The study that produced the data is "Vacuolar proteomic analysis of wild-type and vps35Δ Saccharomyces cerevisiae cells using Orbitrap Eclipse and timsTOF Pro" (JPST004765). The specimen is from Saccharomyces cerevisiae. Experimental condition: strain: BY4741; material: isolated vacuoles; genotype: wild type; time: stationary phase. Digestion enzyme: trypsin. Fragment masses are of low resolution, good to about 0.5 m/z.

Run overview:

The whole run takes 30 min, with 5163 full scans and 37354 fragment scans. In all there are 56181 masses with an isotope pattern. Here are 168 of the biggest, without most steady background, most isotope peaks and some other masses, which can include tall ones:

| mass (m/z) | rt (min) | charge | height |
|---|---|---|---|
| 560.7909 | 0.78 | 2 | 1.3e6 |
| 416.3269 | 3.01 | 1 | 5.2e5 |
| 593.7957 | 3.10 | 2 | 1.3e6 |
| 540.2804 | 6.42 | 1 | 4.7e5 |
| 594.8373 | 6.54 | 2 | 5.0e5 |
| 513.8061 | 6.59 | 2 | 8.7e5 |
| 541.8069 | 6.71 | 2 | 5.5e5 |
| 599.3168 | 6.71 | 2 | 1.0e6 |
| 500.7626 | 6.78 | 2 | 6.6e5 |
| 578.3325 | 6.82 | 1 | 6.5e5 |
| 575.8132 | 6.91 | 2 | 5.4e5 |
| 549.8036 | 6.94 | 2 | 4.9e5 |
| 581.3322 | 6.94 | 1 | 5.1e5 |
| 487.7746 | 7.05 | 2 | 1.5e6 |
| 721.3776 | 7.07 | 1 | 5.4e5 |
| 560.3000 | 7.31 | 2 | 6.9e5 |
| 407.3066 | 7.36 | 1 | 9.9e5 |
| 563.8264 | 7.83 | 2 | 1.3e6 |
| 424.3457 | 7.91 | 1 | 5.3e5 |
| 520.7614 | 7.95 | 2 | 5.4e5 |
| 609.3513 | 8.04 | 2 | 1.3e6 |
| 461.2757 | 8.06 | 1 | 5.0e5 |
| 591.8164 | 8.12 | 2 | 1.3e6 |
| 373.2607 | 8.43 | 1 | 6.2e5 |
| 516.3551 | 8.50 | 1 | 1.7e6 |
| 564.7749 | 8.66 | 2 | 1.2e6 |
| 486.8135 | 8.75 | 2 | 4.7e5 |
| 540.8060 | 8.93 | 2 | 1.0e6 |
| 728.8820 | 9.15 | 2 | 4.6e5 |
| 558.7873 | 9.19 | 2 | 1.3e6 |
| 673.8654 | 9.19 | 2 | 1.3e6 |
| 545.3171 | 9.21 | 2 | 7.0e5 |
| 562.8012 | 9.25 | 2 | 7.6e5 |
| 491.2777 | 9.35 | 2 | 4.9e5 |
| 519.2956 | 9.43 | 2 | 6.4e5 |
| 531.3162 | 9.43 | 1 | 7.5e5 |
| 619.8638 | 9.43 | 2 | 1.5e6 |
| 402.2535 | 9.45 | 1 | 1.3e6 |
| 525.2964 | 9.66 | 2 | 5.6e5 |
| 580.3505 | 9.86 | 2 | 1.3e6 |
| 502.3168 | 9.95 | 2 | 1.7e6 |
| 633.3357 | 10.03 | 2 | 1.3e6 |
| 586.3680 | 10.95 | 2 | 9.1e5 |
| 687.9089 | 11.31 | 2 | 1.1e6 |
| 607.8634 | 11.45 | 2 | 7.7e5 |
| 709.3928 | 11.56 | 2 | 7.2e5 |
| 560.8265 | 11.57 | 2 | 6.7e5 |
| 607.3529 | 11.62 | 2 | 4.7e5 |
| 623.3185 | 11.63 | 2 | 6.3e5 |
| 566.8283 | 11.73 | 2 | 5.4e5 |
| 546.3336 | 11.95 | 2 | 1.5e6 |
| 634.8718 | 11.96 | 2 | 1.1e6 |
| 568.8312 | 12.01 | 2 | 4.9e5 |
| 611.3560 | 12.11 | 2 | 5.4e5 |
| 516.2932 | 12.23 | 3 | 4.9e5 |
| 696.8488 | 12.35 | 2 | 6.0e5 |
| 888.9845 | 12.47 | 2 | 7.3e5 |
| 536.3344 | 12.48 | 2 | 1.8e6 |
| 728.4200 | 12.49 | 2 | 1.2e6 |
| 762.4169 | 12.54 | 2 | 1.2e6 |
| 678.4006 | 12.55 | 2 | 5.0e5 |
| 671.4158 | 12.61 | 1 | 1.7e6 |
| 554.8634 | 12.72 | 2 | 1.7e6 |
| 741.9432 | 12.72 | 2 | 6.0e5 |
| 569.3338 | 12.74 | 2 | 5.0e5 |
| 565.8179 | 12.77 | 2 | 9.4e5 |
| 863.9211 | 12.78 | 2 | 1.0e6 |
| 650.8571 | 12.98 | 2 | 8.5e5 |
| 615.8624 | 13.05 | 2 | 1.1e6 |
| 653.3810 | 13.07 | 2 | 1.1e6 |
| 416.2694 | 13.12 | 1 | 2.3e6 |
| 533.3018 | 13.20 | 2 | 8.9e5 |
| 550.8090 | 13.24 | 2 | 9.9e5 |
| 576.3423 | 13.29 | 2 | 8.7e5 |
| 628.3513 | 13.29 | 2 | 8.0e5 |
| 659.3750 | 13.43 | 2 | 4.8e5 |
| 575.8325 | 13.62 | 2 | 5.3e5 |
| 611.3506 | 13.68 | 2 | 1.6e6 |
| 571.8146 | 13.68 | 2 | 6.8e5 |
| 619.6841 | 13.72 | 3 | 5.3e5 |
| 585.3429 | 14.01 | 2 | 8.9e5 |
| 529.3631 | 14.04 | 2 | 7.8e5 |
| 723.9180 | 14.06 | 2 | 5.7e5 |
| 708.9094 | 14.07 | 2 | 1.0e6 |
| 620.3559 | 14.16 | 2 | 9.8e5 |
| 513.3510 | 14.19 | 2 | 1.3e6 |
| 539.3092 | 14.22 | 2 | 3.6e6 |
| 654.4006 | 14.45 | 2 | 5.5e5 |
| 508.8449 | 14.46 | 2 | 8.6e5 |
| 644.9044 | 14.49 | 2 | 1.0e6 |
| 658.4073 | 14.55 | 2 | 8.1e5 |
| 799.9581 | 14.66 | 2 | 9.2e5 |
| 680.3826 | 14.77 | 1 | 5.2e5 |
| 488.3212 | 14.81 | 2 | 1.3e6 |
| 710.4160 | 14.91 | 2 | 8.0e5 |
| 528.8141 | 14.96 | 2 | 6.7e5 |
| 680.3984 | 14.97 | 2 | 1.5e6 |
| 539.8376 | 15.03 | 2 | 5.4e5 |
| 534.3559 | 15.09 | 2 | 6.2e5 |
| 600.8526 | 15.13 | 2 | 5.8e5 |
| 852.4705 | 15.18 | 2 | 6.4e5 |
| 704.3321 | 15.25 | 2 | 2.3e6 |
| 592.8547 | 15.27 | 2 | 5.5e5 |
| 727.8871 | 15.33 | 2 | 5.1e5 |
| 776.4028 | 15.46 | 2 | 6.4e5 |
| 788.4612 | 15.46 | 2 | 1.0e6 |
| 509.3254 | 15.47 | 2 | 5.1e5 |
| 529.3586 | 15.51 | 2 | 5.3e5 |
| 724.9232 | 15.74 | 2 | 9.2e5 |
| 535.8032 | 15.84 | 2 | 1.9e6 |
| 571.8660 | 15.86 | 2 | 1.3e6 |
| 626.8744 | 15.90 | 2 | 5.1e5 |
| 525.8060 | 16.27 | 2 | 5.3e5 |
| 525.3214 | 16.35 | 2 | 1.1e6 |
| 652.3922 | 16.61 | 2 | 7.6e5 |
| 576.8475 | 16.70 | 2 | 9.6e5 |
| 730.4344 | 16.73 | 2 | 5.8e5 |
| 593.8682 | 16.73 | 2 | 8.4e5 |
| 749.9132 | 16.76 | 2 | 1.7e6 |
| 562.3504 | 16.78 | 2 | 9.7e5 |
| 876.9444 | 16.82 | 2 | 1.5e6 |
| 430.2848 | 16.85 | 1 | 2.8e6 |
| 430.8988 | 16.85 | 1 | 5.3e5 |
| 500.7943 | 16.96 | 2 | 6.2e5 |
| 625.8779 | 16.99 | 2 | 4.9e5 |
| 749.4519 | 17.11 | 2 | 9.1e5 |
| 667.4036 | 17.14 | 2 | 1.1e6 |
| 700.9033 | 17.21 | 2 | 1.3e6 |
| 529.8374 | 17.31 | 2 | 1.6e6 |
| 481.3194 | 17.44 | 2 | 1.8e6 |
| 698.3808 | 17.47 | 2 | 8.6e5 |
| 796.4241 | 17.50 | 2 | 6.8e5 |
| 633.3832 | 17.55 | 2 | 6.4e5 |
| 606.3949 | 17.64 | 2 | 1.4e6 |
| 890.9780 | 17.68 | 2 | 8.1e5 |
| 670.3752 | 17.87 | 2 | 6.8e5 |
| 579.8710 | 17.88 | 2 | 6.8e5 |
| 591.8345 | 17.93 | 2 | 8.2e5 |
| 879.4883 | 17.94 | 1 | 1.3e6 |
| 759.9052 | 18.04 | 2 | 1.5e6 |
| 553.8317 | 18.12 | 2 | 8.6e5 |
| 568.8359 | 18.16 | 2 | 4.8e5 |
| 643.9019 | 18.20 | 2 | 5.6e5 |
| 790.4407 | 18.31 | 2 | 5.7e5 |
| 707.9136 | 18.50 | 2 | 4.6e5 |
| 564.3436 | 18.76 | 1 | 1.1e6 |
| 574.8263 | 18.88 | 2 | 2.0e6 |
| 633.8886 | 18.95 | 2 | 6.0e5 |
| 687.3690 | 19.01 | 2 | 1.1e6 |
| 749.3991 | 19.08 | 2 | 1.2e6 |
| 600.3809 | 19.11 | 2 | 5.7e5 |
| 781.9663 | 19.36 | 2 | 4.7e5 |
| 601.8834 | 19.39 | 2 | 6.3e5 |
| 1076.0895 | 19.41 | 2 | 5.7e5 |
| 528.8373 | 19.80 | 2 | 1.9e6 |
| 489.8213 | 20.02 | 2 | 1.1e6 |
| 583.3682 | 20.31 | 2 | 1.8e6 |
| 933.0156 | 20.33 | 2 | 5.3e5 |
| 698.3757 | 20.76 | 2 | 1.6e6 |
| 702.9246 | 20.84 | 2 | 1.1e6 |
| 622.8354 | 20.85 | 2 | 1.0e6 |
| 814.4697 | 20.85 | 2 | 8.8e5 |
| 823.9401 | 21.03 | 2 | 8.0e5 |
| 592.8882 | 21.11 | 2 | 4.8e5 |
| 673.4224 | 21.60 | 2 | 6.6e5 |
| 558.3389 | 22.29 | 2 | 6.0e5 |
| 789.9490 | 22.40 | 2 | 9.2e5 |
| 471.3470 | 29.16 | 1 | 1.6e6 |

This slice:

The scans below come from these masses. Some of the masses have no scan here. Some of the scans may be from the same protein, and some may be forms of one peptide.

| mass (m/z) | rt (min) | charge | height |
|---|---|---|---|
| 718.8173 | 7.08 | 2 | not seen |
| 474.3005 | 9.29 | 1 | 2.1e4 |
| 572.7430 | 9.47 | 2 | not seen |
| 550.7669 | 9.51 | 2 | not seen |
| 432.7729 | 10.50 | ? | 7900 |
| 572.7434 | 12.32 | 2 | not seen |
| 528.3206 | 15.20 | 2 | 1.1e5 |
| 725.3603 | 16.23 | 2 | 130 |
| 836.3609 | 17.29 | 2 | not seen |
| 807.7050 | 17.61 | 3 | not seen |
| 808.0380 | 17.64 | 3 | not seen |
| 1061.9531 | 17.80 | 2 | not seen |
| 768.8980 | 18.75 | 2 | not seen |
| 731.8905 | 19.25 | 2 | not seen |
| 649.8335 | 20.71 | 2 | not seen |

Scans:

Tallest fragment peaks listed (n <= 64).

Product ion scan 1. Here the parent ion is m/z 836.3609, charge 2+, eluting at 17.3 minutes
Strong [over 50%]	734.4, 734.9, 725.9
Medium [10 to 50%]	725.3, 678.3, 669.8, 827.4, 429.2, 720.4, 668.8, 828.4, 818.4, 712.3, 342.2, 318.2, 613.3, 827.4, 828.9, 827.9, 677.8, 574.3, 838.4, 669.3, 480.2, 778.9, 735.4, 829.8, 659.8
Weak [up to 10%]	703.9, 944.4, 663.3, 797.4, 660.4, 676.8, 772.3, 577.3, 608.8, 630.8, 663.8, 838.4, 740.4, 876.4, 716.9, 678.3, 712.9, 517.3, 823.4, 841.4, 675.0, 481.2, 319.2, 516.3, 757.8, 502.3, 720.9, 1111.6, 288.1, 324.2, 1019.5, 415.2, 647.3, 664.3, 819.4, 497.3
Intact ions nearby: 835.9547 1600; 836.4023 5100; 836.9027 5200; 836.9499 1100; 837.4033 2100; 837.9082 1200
Call: DPESSEETHSGPTLW (confidence 99%)
Source protein: Probable metabolite transport protein YBR241C (YBR241C, P38142)
Interpreted peaks:
- b14²⁺, 734.4
- p-H2O²⁺, 827.4
- b4, 429.2
- b3, 342.2
- y2, 318.2
- y14²⁺, 778.9
- y7, 797.4
- y6, 660.4
- b3-H2O, 324.2

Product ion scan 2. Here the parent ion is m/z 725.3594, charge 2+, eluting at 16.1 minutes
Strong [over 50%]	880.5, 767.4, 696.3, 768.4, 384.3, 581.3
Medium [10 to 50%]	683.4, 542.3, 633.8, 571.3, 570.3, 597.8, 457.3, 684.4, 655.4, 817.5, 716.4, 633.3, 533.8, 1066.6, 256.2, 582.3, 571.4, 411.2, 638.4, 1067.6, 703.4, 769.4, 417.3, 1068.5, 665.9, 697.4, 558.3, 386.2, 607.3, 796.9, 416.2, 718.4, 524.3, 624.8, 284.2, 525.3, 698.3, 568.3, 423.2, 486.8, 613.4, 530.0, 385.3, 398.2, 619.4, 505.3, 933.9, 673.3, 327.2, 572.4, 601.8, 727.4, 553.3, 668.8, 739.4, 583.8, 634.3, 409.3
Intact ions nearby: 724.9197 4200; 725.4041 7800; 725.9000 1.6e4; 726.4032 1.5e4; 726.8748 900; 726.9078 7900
Call: LAAQWLADGTM(ox)TR (confidence 99%)
Source protein: Uncharacterized protein YFR018C (YFR018C, P43599)
Interpreted peaks:
- y8, 880.5
- y7, 767.4
- y6, 696.3
- y7+i, 768.4
- b4, 384.3
- y5, 581.3
- b6, 683.4
- a5, 542.3
- b5, 570.3
- y10²⁺, 597.8
- a6, 655.4
- p-H2O²⁺, 716.4
- y11²⁺, 633.3
- y9²⁺, 533.8
- y9, 1066.6
- b3, 256.2
- y5+i, 582.3
- y9+i, 1067.6
- y6+i, 697.4
- y4, 524.3
- y3, 423.2
- b4+i, 385.3
- b5-NH3, 553.3
- y12²⁺, 668.8

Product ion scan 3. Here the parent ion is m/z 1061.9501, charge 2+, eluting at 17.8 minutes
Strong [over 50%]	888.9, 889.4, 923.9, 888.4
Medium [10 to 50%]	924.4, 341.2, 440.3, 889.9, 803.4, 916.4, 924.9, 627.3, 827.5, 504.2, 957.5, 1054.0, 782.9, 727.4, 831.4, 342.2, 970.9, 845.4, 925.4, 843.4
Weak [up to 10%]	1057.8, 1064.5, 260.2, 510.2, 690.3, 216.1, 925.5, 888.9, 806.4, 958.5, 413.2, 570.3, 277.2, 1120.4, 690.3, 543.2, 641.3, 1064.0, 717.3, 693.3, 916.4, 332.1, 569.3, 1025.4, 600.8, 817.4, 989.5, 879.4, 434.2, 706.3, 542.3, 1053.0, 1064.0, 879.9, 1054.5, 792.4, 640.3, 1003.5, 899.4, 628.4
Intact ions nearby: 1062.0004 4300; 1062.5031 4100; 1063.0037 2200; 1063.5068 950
Call: FEAPDENISYDDTWVGQH (confidence 99%)
Source protein: Probable metabolite transport protein YBR241C (YBR241C, P38142)
Interpreted peaks:
- y16²⁺, 923.9
- y15²⁺ or a8, 888.4
- y3, 341.2
- y4, 440.3
- b7, 803.4
- b8, 916.4
- y8, 957.5
- y6, 727.4
- b2-NH3, 260.2
- y8+i, 958.5
- b2, 277.2
- y9, 1120.4
- b5-H2O, 542.3
- p-H2O²⁺, 1053.0
- b9, 1003.5
- b8-NH3, 899.4

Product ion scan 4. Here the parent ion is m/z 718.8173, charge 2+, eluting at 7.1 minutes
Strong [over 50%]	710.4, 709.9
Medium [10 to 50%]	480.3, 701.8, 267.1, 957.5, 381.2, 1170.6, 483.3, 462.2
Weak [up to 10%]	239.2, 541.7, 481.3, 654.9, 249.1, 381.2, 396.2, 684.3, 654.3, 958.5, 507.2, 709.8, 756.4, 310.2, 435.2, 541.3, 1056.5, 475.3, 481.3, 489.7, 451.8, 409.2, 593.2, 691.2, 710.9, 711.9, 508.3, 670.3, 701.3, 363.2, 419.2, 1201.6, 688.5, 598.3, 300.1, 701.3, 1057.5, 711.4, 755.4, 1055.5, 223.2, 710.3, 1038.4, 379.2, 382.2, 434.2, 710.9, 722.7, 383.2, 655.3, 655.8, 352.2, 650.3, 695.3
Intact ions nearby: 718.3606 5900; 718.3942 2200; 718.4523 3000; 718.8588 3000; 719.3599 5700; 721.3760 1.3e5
Call: EHNVSDSADTAYK (confidence 99%)
Source protein: Restriction of telomere capping protein 1 (RTC1, Q08281)
Interpreted peaks:
- p-H2O²⁺, 709.9
- b4, 480.3
- b2, 267.1
- y9, 957.5
- b3 or y3, 381.2
- y11, 1170.6
- b4-H2O, 462.2
- a2, 239.2
- b4+i, 481.3
- b2-H2O, 249.1
- y9+i, 958.5
- y2, 310.2
- b3-H2O, 363.2
- y7, 755.4
- y6-H2O, 650.3

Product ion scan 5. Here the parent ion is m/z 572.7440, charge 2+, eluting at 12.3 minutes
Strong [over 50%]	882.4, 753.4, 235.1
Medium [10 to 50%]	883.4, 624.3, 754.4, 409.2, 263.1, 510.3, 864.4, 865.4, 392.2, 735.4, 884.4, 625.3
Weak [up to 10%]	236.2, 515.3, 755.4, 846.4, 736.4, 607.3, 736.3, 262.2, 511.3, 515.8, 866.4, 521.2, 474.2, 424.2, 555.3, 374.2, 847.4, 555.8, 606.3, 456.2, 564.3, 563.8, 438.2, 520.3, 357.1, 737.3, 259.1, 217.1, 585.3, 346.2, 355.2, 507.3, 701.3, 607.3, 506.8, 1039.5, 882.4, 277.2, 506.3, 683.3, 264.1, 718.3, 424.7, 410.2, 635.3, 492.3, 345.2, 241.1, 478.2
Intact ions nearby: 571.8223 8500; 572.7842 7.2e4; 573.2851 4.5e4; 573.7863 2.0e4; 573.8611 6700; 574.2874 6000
Call: DM(ox)EYLSGGEK (confidence 95%)
Source protein: Structural maintenance of chromosomes protein 1 (SMC1, P32908)
Interpreted peaks:
- y8, 882.4
- y7, 753.4
- a2, 235.1
- y8+i, 883.4
- y7+i, 754.4
- b2, 263.1
- y8-H2O, 864.4
- b3, 392.2
- y7-H2O, 735.4
- y9²⁺, 515.3
- b6, 755.4
- b4, 555.3
- b3-H2O, 374.2

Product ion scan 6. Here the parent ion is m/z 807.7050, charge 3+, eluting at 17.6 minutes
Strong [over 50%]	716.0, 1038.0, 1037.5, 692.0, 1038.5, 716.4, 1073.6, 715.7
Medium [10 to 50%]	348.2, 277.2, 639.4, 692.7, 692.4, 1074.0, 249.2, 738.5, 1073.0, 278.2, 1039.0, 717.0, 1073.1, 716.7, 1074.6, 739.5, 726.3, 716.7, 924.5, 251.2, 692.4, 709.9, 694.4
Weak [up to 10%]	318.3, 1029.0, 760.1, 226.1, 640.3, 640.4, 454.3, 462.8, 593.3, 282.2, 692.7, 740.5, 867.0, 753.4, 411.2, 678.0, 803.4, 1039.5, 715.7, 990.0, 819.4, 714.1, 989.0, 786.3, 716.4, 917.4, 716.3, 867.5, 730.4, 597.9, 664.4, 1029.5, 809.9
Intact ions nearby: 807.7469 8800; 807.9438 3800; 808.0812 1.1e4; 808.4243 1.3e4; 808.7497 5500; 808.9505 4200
Relative to scan 3, this peptide measures about 298.21 Da heavier. The peaks in common include scan 3's b2 and b7. Moved by the same mass: that scan's y3 to 639.4 (y6 here), y4 to 738.5 (y7 here).
Call: FEAPDENISYDDTWVGQHGLK (confidence 99%)
Source protein: Probable metabolite transport protein YBR241C (YBR241C, P38142)
Interpreted peaks:
- y19³⁺, 716.0
- y18²⁺, 1037.5
- y18³⁺, 692.0
- b3, 348.2
- b2, 277.2
- y6, 639.4
- a2, 249.2
- y7, 738.5
- y7+i, 739.5
- y8, 924.5
- y12²⁺, 709.9
- y6+i, 640.3
- y4, 454.3
- y8²⁺, 462.8
- y15²⁺, 867.0
- y13²⁺, 753.4
- b7, 803.4
- y17²⁺, 989.0
- b7-NH3, 786.3
- y14²⁺, 809.9

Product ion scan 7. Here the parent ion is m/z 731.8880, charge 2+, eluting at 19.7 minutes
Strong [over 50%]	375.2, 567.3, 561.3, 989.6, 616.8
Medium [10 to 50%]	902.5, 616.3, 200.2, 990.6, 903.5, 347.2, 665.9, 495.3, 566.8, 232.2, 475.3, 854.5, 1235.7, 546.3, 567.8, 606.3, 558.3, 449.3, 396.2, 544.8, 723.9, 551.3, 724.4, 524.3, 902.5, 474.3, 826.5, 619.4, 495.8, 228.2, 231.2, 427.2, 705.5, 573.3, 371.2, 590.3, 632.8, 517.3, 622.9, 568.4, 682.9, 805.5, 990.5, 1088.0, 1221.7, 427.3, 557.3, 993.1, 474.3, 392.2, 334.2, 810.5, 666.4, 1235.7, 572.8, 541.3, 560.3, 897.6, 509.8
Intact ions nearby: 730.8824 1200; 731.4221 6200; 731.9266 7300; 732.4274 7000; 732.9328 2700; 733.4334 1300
Call: NIFVSPSLTEIDK (confidence 85%)
Source protein: Valine/tyrosine/tryptophan amino-acid permease 1 (TAT1, P38085)
Interpreted peaks:
- y3 or b3, 375.2
- b5, 561.3
- y9, 989.6
- y8, 902.5
- a2, 200.2
- a3, 347.2
- y9²⁺, 495.3
- y11, 1235.7
- y10²⁺, 544.8
- b4, 474.3
- b2, 228.2
- y7, 805.5
- y9+i, 990.5

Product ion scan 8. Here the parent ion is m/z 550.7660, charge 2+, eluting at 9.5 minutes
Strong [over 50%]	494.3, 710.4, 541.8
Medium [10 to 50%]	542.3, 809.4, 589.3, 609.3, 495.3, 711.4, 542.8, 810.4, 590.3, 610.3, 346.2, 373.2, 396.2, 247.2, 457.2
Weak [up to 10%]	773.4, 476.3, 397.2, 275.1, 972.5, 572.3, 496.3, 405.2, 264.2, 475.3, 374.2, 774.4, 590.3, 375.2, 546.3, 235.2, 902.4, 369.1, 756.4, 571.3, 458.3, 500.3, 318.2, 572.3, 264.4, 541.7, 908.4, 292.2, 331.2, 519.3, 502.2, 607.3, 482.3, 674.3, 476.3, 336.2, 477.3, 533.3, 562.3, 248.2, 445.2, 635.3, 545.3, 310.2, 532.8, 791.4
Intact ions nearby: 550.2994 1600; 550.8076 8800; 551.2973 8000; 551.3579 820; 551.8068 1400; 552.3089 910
Call: QYVTDPSYK (confidence 99%)
Source protein: Probable metabolite transport protein YBR241C (YBR241C, P38142)
Interpreted peaks:
- y4, 494.3
- y6, 710.4
- p-H2O²⁺, 541.8
- y7, 809.4
- b5-H2O, 589.3
- y5, 609.3
- y4+i, 495.3
- y6+i, 711.4
- y7+i, 810.4
- y5+i, 610.3
- b3-H2O, 373.2
- y7-H2O²⁺, 396.2
- b7-H2O, 773.4
- y4-H2O, 476.3
- y3, 397.2
- b2-NH3, 275.1
- y8, 972.5
- y7²⁺, 405.2
- a2, 264.2
- b4-NH3, 475.3
- b5, 607.3
- y2, 310.2

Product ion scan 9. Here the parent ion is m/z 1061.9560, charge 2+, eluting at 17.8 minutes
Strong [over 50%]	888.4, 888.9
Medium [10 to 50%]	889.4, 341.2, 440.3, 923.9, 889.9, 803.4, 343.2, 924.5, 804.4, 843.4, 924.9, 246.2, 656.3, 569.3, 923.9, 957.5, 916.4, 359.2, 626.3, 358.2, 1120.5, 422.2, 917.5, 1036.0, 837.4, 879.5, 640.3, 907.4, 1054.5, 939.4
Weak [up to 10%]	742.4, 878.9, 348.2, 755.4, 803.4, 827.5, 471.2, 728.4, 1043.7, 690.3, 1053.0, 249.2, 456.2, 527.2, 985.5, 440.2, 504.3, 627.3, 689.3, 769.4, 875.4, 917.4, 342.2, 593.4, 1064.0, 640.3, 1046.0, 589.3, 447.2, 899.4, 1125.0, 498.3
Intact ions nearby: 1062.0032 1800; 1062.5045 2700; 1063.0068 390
Same precursor as scan 3 and at about the same time. The peaks in common include scan 3's b7, b8, y3, y4, y8, y9 and y16²⁺.
Call: FEAPDENISYDDTWVGQH (confidence 99%)
Source protein: Probable metabolite transport protein YBR241C (YBR241C, P38142)
Interpreted peaks:
- y15²⁺ or a8, 888.4
- y3, 341.2
- y4, 440.3
- y16²⁺, 923.9
- b7, 803.4
- y8, 957.5
- b8, 916.4
- y5, 626.3
- y9, 1120.5
- y4-H2O, 422.2
- y8-H2O, 939.4
- b3, 348.2
- p-H2O²⁺, 1053.0
- a2, 249.2
- b9-H2O, 985.5
- b6, 689.3
- b8+i, 917.4
- b8-NH3, 899.4

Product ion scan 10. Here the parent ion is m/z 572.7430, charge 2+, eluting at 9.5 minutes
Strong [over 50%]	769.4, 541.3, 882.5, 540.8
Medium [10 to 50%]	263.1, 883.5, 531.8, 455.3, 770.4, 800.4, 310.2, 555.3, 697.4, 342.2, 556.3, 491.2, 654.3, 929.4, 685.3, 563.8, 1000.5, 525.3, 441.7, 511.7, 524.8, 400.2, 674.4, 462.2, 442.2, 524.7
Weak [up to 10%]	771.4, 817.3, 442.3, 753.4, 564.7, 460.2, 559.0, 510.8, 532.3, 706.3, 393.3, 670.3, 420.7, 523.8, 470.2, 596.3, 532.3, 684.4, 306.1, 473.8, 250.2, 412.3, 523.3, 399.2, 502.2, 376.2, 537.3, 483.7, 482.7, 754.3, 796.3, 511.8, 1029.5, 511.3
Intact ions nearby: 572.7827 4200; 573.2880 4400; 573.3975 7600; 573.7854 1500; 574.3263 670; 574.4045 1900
Same precursor as scan 5, but 3 min earlier. Recurring here: scan 5's b2, b4, y7 and y8.
Call: DM(ox)EYLSGGEK (confidence 90%)
Source protein: Structural maintenance of chromosomes protein 1 (SMC1, P32908)
Interpreted peaks:
- y8, 882.5
- b2, 263.1
- y8+i, 883.5
- b4, 555.3
- p-H2O²⁺, 563.8
- y7, 753.4
- y5-NH3, 460.2
- b4-H2O, 537.3
- y9, 1029.5

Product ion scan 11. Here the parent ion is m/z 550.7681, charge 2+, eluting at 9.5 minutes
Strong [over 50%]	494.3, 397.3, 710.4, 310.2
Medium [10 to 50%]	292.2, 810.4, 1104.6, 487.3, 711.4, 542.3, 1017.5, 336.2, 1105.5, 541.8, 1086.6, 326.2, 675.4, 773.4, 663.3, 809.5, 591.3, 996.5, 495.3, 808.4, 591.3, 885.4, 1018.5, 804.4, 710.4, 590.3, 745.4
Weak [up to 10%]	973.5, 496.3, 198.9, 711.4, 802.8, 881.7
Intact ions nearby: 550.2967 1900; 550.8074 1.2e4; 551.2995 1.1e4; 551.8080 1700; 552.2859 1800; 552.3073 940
Same precursor as scan 8 and at about the same time. The peaks in common include scan 8's y2, y3, y4, y6 and y7.
Call: QYVTDPSYK (confidence 99%)
Source protein: Probable metabolite transport protein YBR241C (YBR241C, P38142)
Interpreted peaks:
- y4, 494.3
- y3, 397.3
- y6, 710.4
- y2, 310.2
- b2, 292.2
- y6+i, 711.4
- p-H2O²⁺, 541.8
- b7-H2O, 773.4
- y7, 809.5
- y5-H2O, 591.3
- y4+i, 495.3
- b5-NH3, 590.3

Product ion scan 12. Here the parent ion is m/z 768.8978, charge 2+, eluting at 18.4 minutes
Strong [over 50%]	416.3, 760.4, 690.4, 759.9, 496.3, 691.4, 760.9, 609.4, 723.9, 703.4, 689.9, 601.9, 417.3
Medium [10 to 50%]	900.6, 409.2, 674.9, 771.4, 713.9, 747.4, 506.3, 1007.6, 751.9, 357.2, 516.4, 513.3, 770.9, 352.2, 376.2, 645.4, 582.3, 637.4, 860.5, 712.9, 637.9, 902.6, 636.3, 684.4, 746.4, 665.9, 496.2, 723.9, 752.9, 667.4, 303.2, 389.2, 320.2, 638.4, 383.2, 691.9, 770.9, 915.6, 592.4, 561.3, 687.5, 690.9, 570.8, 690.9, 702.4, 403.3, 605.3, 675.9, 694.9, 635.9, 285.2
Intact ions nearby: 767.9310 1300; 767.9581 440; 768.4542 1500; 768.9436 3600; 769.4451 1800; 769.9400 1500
Call: TSNLNFNHIINHL (confidence 99%)
Source protein: ER-derived vesicles protein ERV46 (ERV46, P39727)
Interpreted peaks:
- b4, 416.3
- p-H2O²⁺, 759.9
- y4, 496.3
- y5, 609.4
- y11²⁺, 674.9
- y8, 1007.6
- b5-NH3, 513.3
- y7, 860.5
- y6, 746.4
- b3, 303.2
- y3, 383.2
- y5-NH3, 592.4
- y9²⁺, 561.3
- b3-H2O, 285.2

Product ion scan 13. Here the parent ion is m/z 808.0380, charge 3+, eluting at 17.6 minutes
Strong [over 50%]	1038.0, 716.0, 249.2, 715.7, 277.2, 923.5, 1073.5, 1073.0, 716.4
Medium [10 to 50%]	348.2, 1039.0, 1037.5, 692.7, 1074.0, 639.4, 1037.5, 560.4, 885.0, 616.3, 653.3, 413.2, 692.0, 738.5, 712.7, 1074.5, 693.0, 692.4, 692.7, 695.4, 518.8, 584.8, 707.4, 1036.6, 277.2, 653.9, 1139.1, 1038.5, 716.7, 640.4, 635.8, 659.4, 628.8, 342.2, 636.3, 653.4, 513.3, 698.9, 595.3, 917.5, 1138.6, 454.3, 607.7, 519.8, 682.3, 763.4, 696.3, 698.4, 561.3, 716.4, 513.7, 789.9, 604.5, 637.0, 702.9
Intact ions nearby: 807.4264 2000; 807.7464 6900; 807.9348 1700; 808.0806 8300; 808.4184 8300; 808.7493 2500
Call: FEAPDENISYDDTWVGQHGLK as its M+1 isotope (confidence 65%)
Source protein: Probable metabolite transport protein YBR241C (YBR241C, P38142), if the peptide is right
Interpreted peaks:
- y19³⁺, 716.0
- a2, 249.2
- b2, 277.2
- y19²⁺, 1073.0
- b3, 348.2
- y18²⁺, 1037.5
- y6, 639.4
- b5, 560.4
- y7, 738.5
- y18³⁺, 692.4
- y6+i, 640.4
- y9²⁺, 513.3
- b12²⁺, 698.9
- y4, 454.3
- b5+i, 561.3

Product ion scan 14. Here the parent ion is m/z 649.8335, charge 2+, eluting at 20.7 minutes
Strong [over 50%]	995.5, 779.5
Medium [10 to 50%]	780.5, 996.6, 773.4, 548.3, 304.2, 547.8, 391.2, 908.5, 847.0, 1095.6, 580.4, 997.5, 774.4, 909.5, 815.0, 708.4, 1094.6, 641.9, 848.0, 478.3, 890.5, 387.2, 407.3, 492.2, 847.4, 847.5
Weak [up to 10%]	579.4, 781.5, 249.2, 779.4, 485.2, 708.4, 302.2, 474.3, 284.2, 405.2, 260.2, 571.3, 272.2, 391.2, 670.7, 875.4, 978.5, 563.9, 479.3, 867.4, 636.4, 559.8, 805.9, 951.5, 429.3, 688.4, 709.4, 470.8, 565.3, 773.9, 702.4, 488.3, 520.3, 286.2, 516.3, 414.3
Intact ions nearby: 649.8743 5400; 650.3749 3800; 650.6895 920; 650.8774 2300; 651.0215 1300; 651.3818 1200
Call: GFVSEAETALFK (confidence 99%)
Source protein: Probable metabolite transport protein YBR241C (YBR241C, P38142)
Interpreted peaks:
- y9, 995.5
- y7, 779.5
- y7+i, 780.5
- y9+i, 996.6
- b3, 304.2
- y10²⁺, 547.8
- b4, 391.2
- y8, 908.5
- y6, 708.4
- y10, 1094.6
- y4, 478.3
- y8-H2O, 890.5
- y3, 407.3
- a5, 492.2
- y5, 579.4
- b9-NH3, 875.4
- y9-NH3, 978.5
- y6+i, 709.4
- b7-H2O, 702.4
- b5, 520.3
- b3-H2O, 286.2

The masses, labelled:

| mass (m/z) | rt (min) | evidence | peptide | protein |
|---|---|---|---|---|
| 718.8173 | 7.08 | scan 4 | EHNVSDSADTAYK | RTC1 |
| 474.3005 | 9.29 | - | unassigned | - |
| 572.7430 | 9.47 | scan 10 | DM(ox)EYLSGGEK | SMC1 |
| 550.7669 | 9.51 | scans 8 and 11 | QYVTDPSYK | YBR241C |
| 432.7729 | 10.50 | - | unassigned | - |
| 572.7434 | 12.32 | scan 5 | DM(ox)EYLSGGEK | SMC1 |
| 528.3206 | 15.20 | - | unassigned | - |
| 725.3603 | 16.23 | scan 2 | LAAQWLADGTM(ox)TR | YFR018C |
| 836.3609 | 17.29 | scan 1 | DPESSEETHSGPTLW | YBR241C |
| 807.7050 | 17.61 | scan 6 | FEAPDENISYDDTWVGQHGLK | YBR241C |
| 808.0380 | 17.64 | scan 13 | FEAPDENISYDDTWVGQHGLK as its M+1 isotope (uncertain) | YBR241C, if the peptide is right |
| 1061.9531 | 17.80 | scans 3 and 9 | FEAPDENISYDDTWVGQH | YBR241C |
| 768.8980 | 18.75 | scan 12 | TSNLNFNHIINHL | ERV46 |
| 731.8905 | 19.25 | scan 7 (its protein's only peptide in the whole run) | NIFVSPSLTEIDK | TAT1 (rests on one peptide) |
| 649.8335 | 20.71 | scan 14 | GFVSEAETALFK | YBR241C |

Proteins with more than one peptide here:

- Scans 1, 3, 6, 8, 9, 11 and 14: 5 peptides of Probable metabolite transport protein YBR241C (YBR241C, P38142). These scans cover residues 57-77, 235-246 and 271-294 of its 488 residues. Scan 13 may belong here too.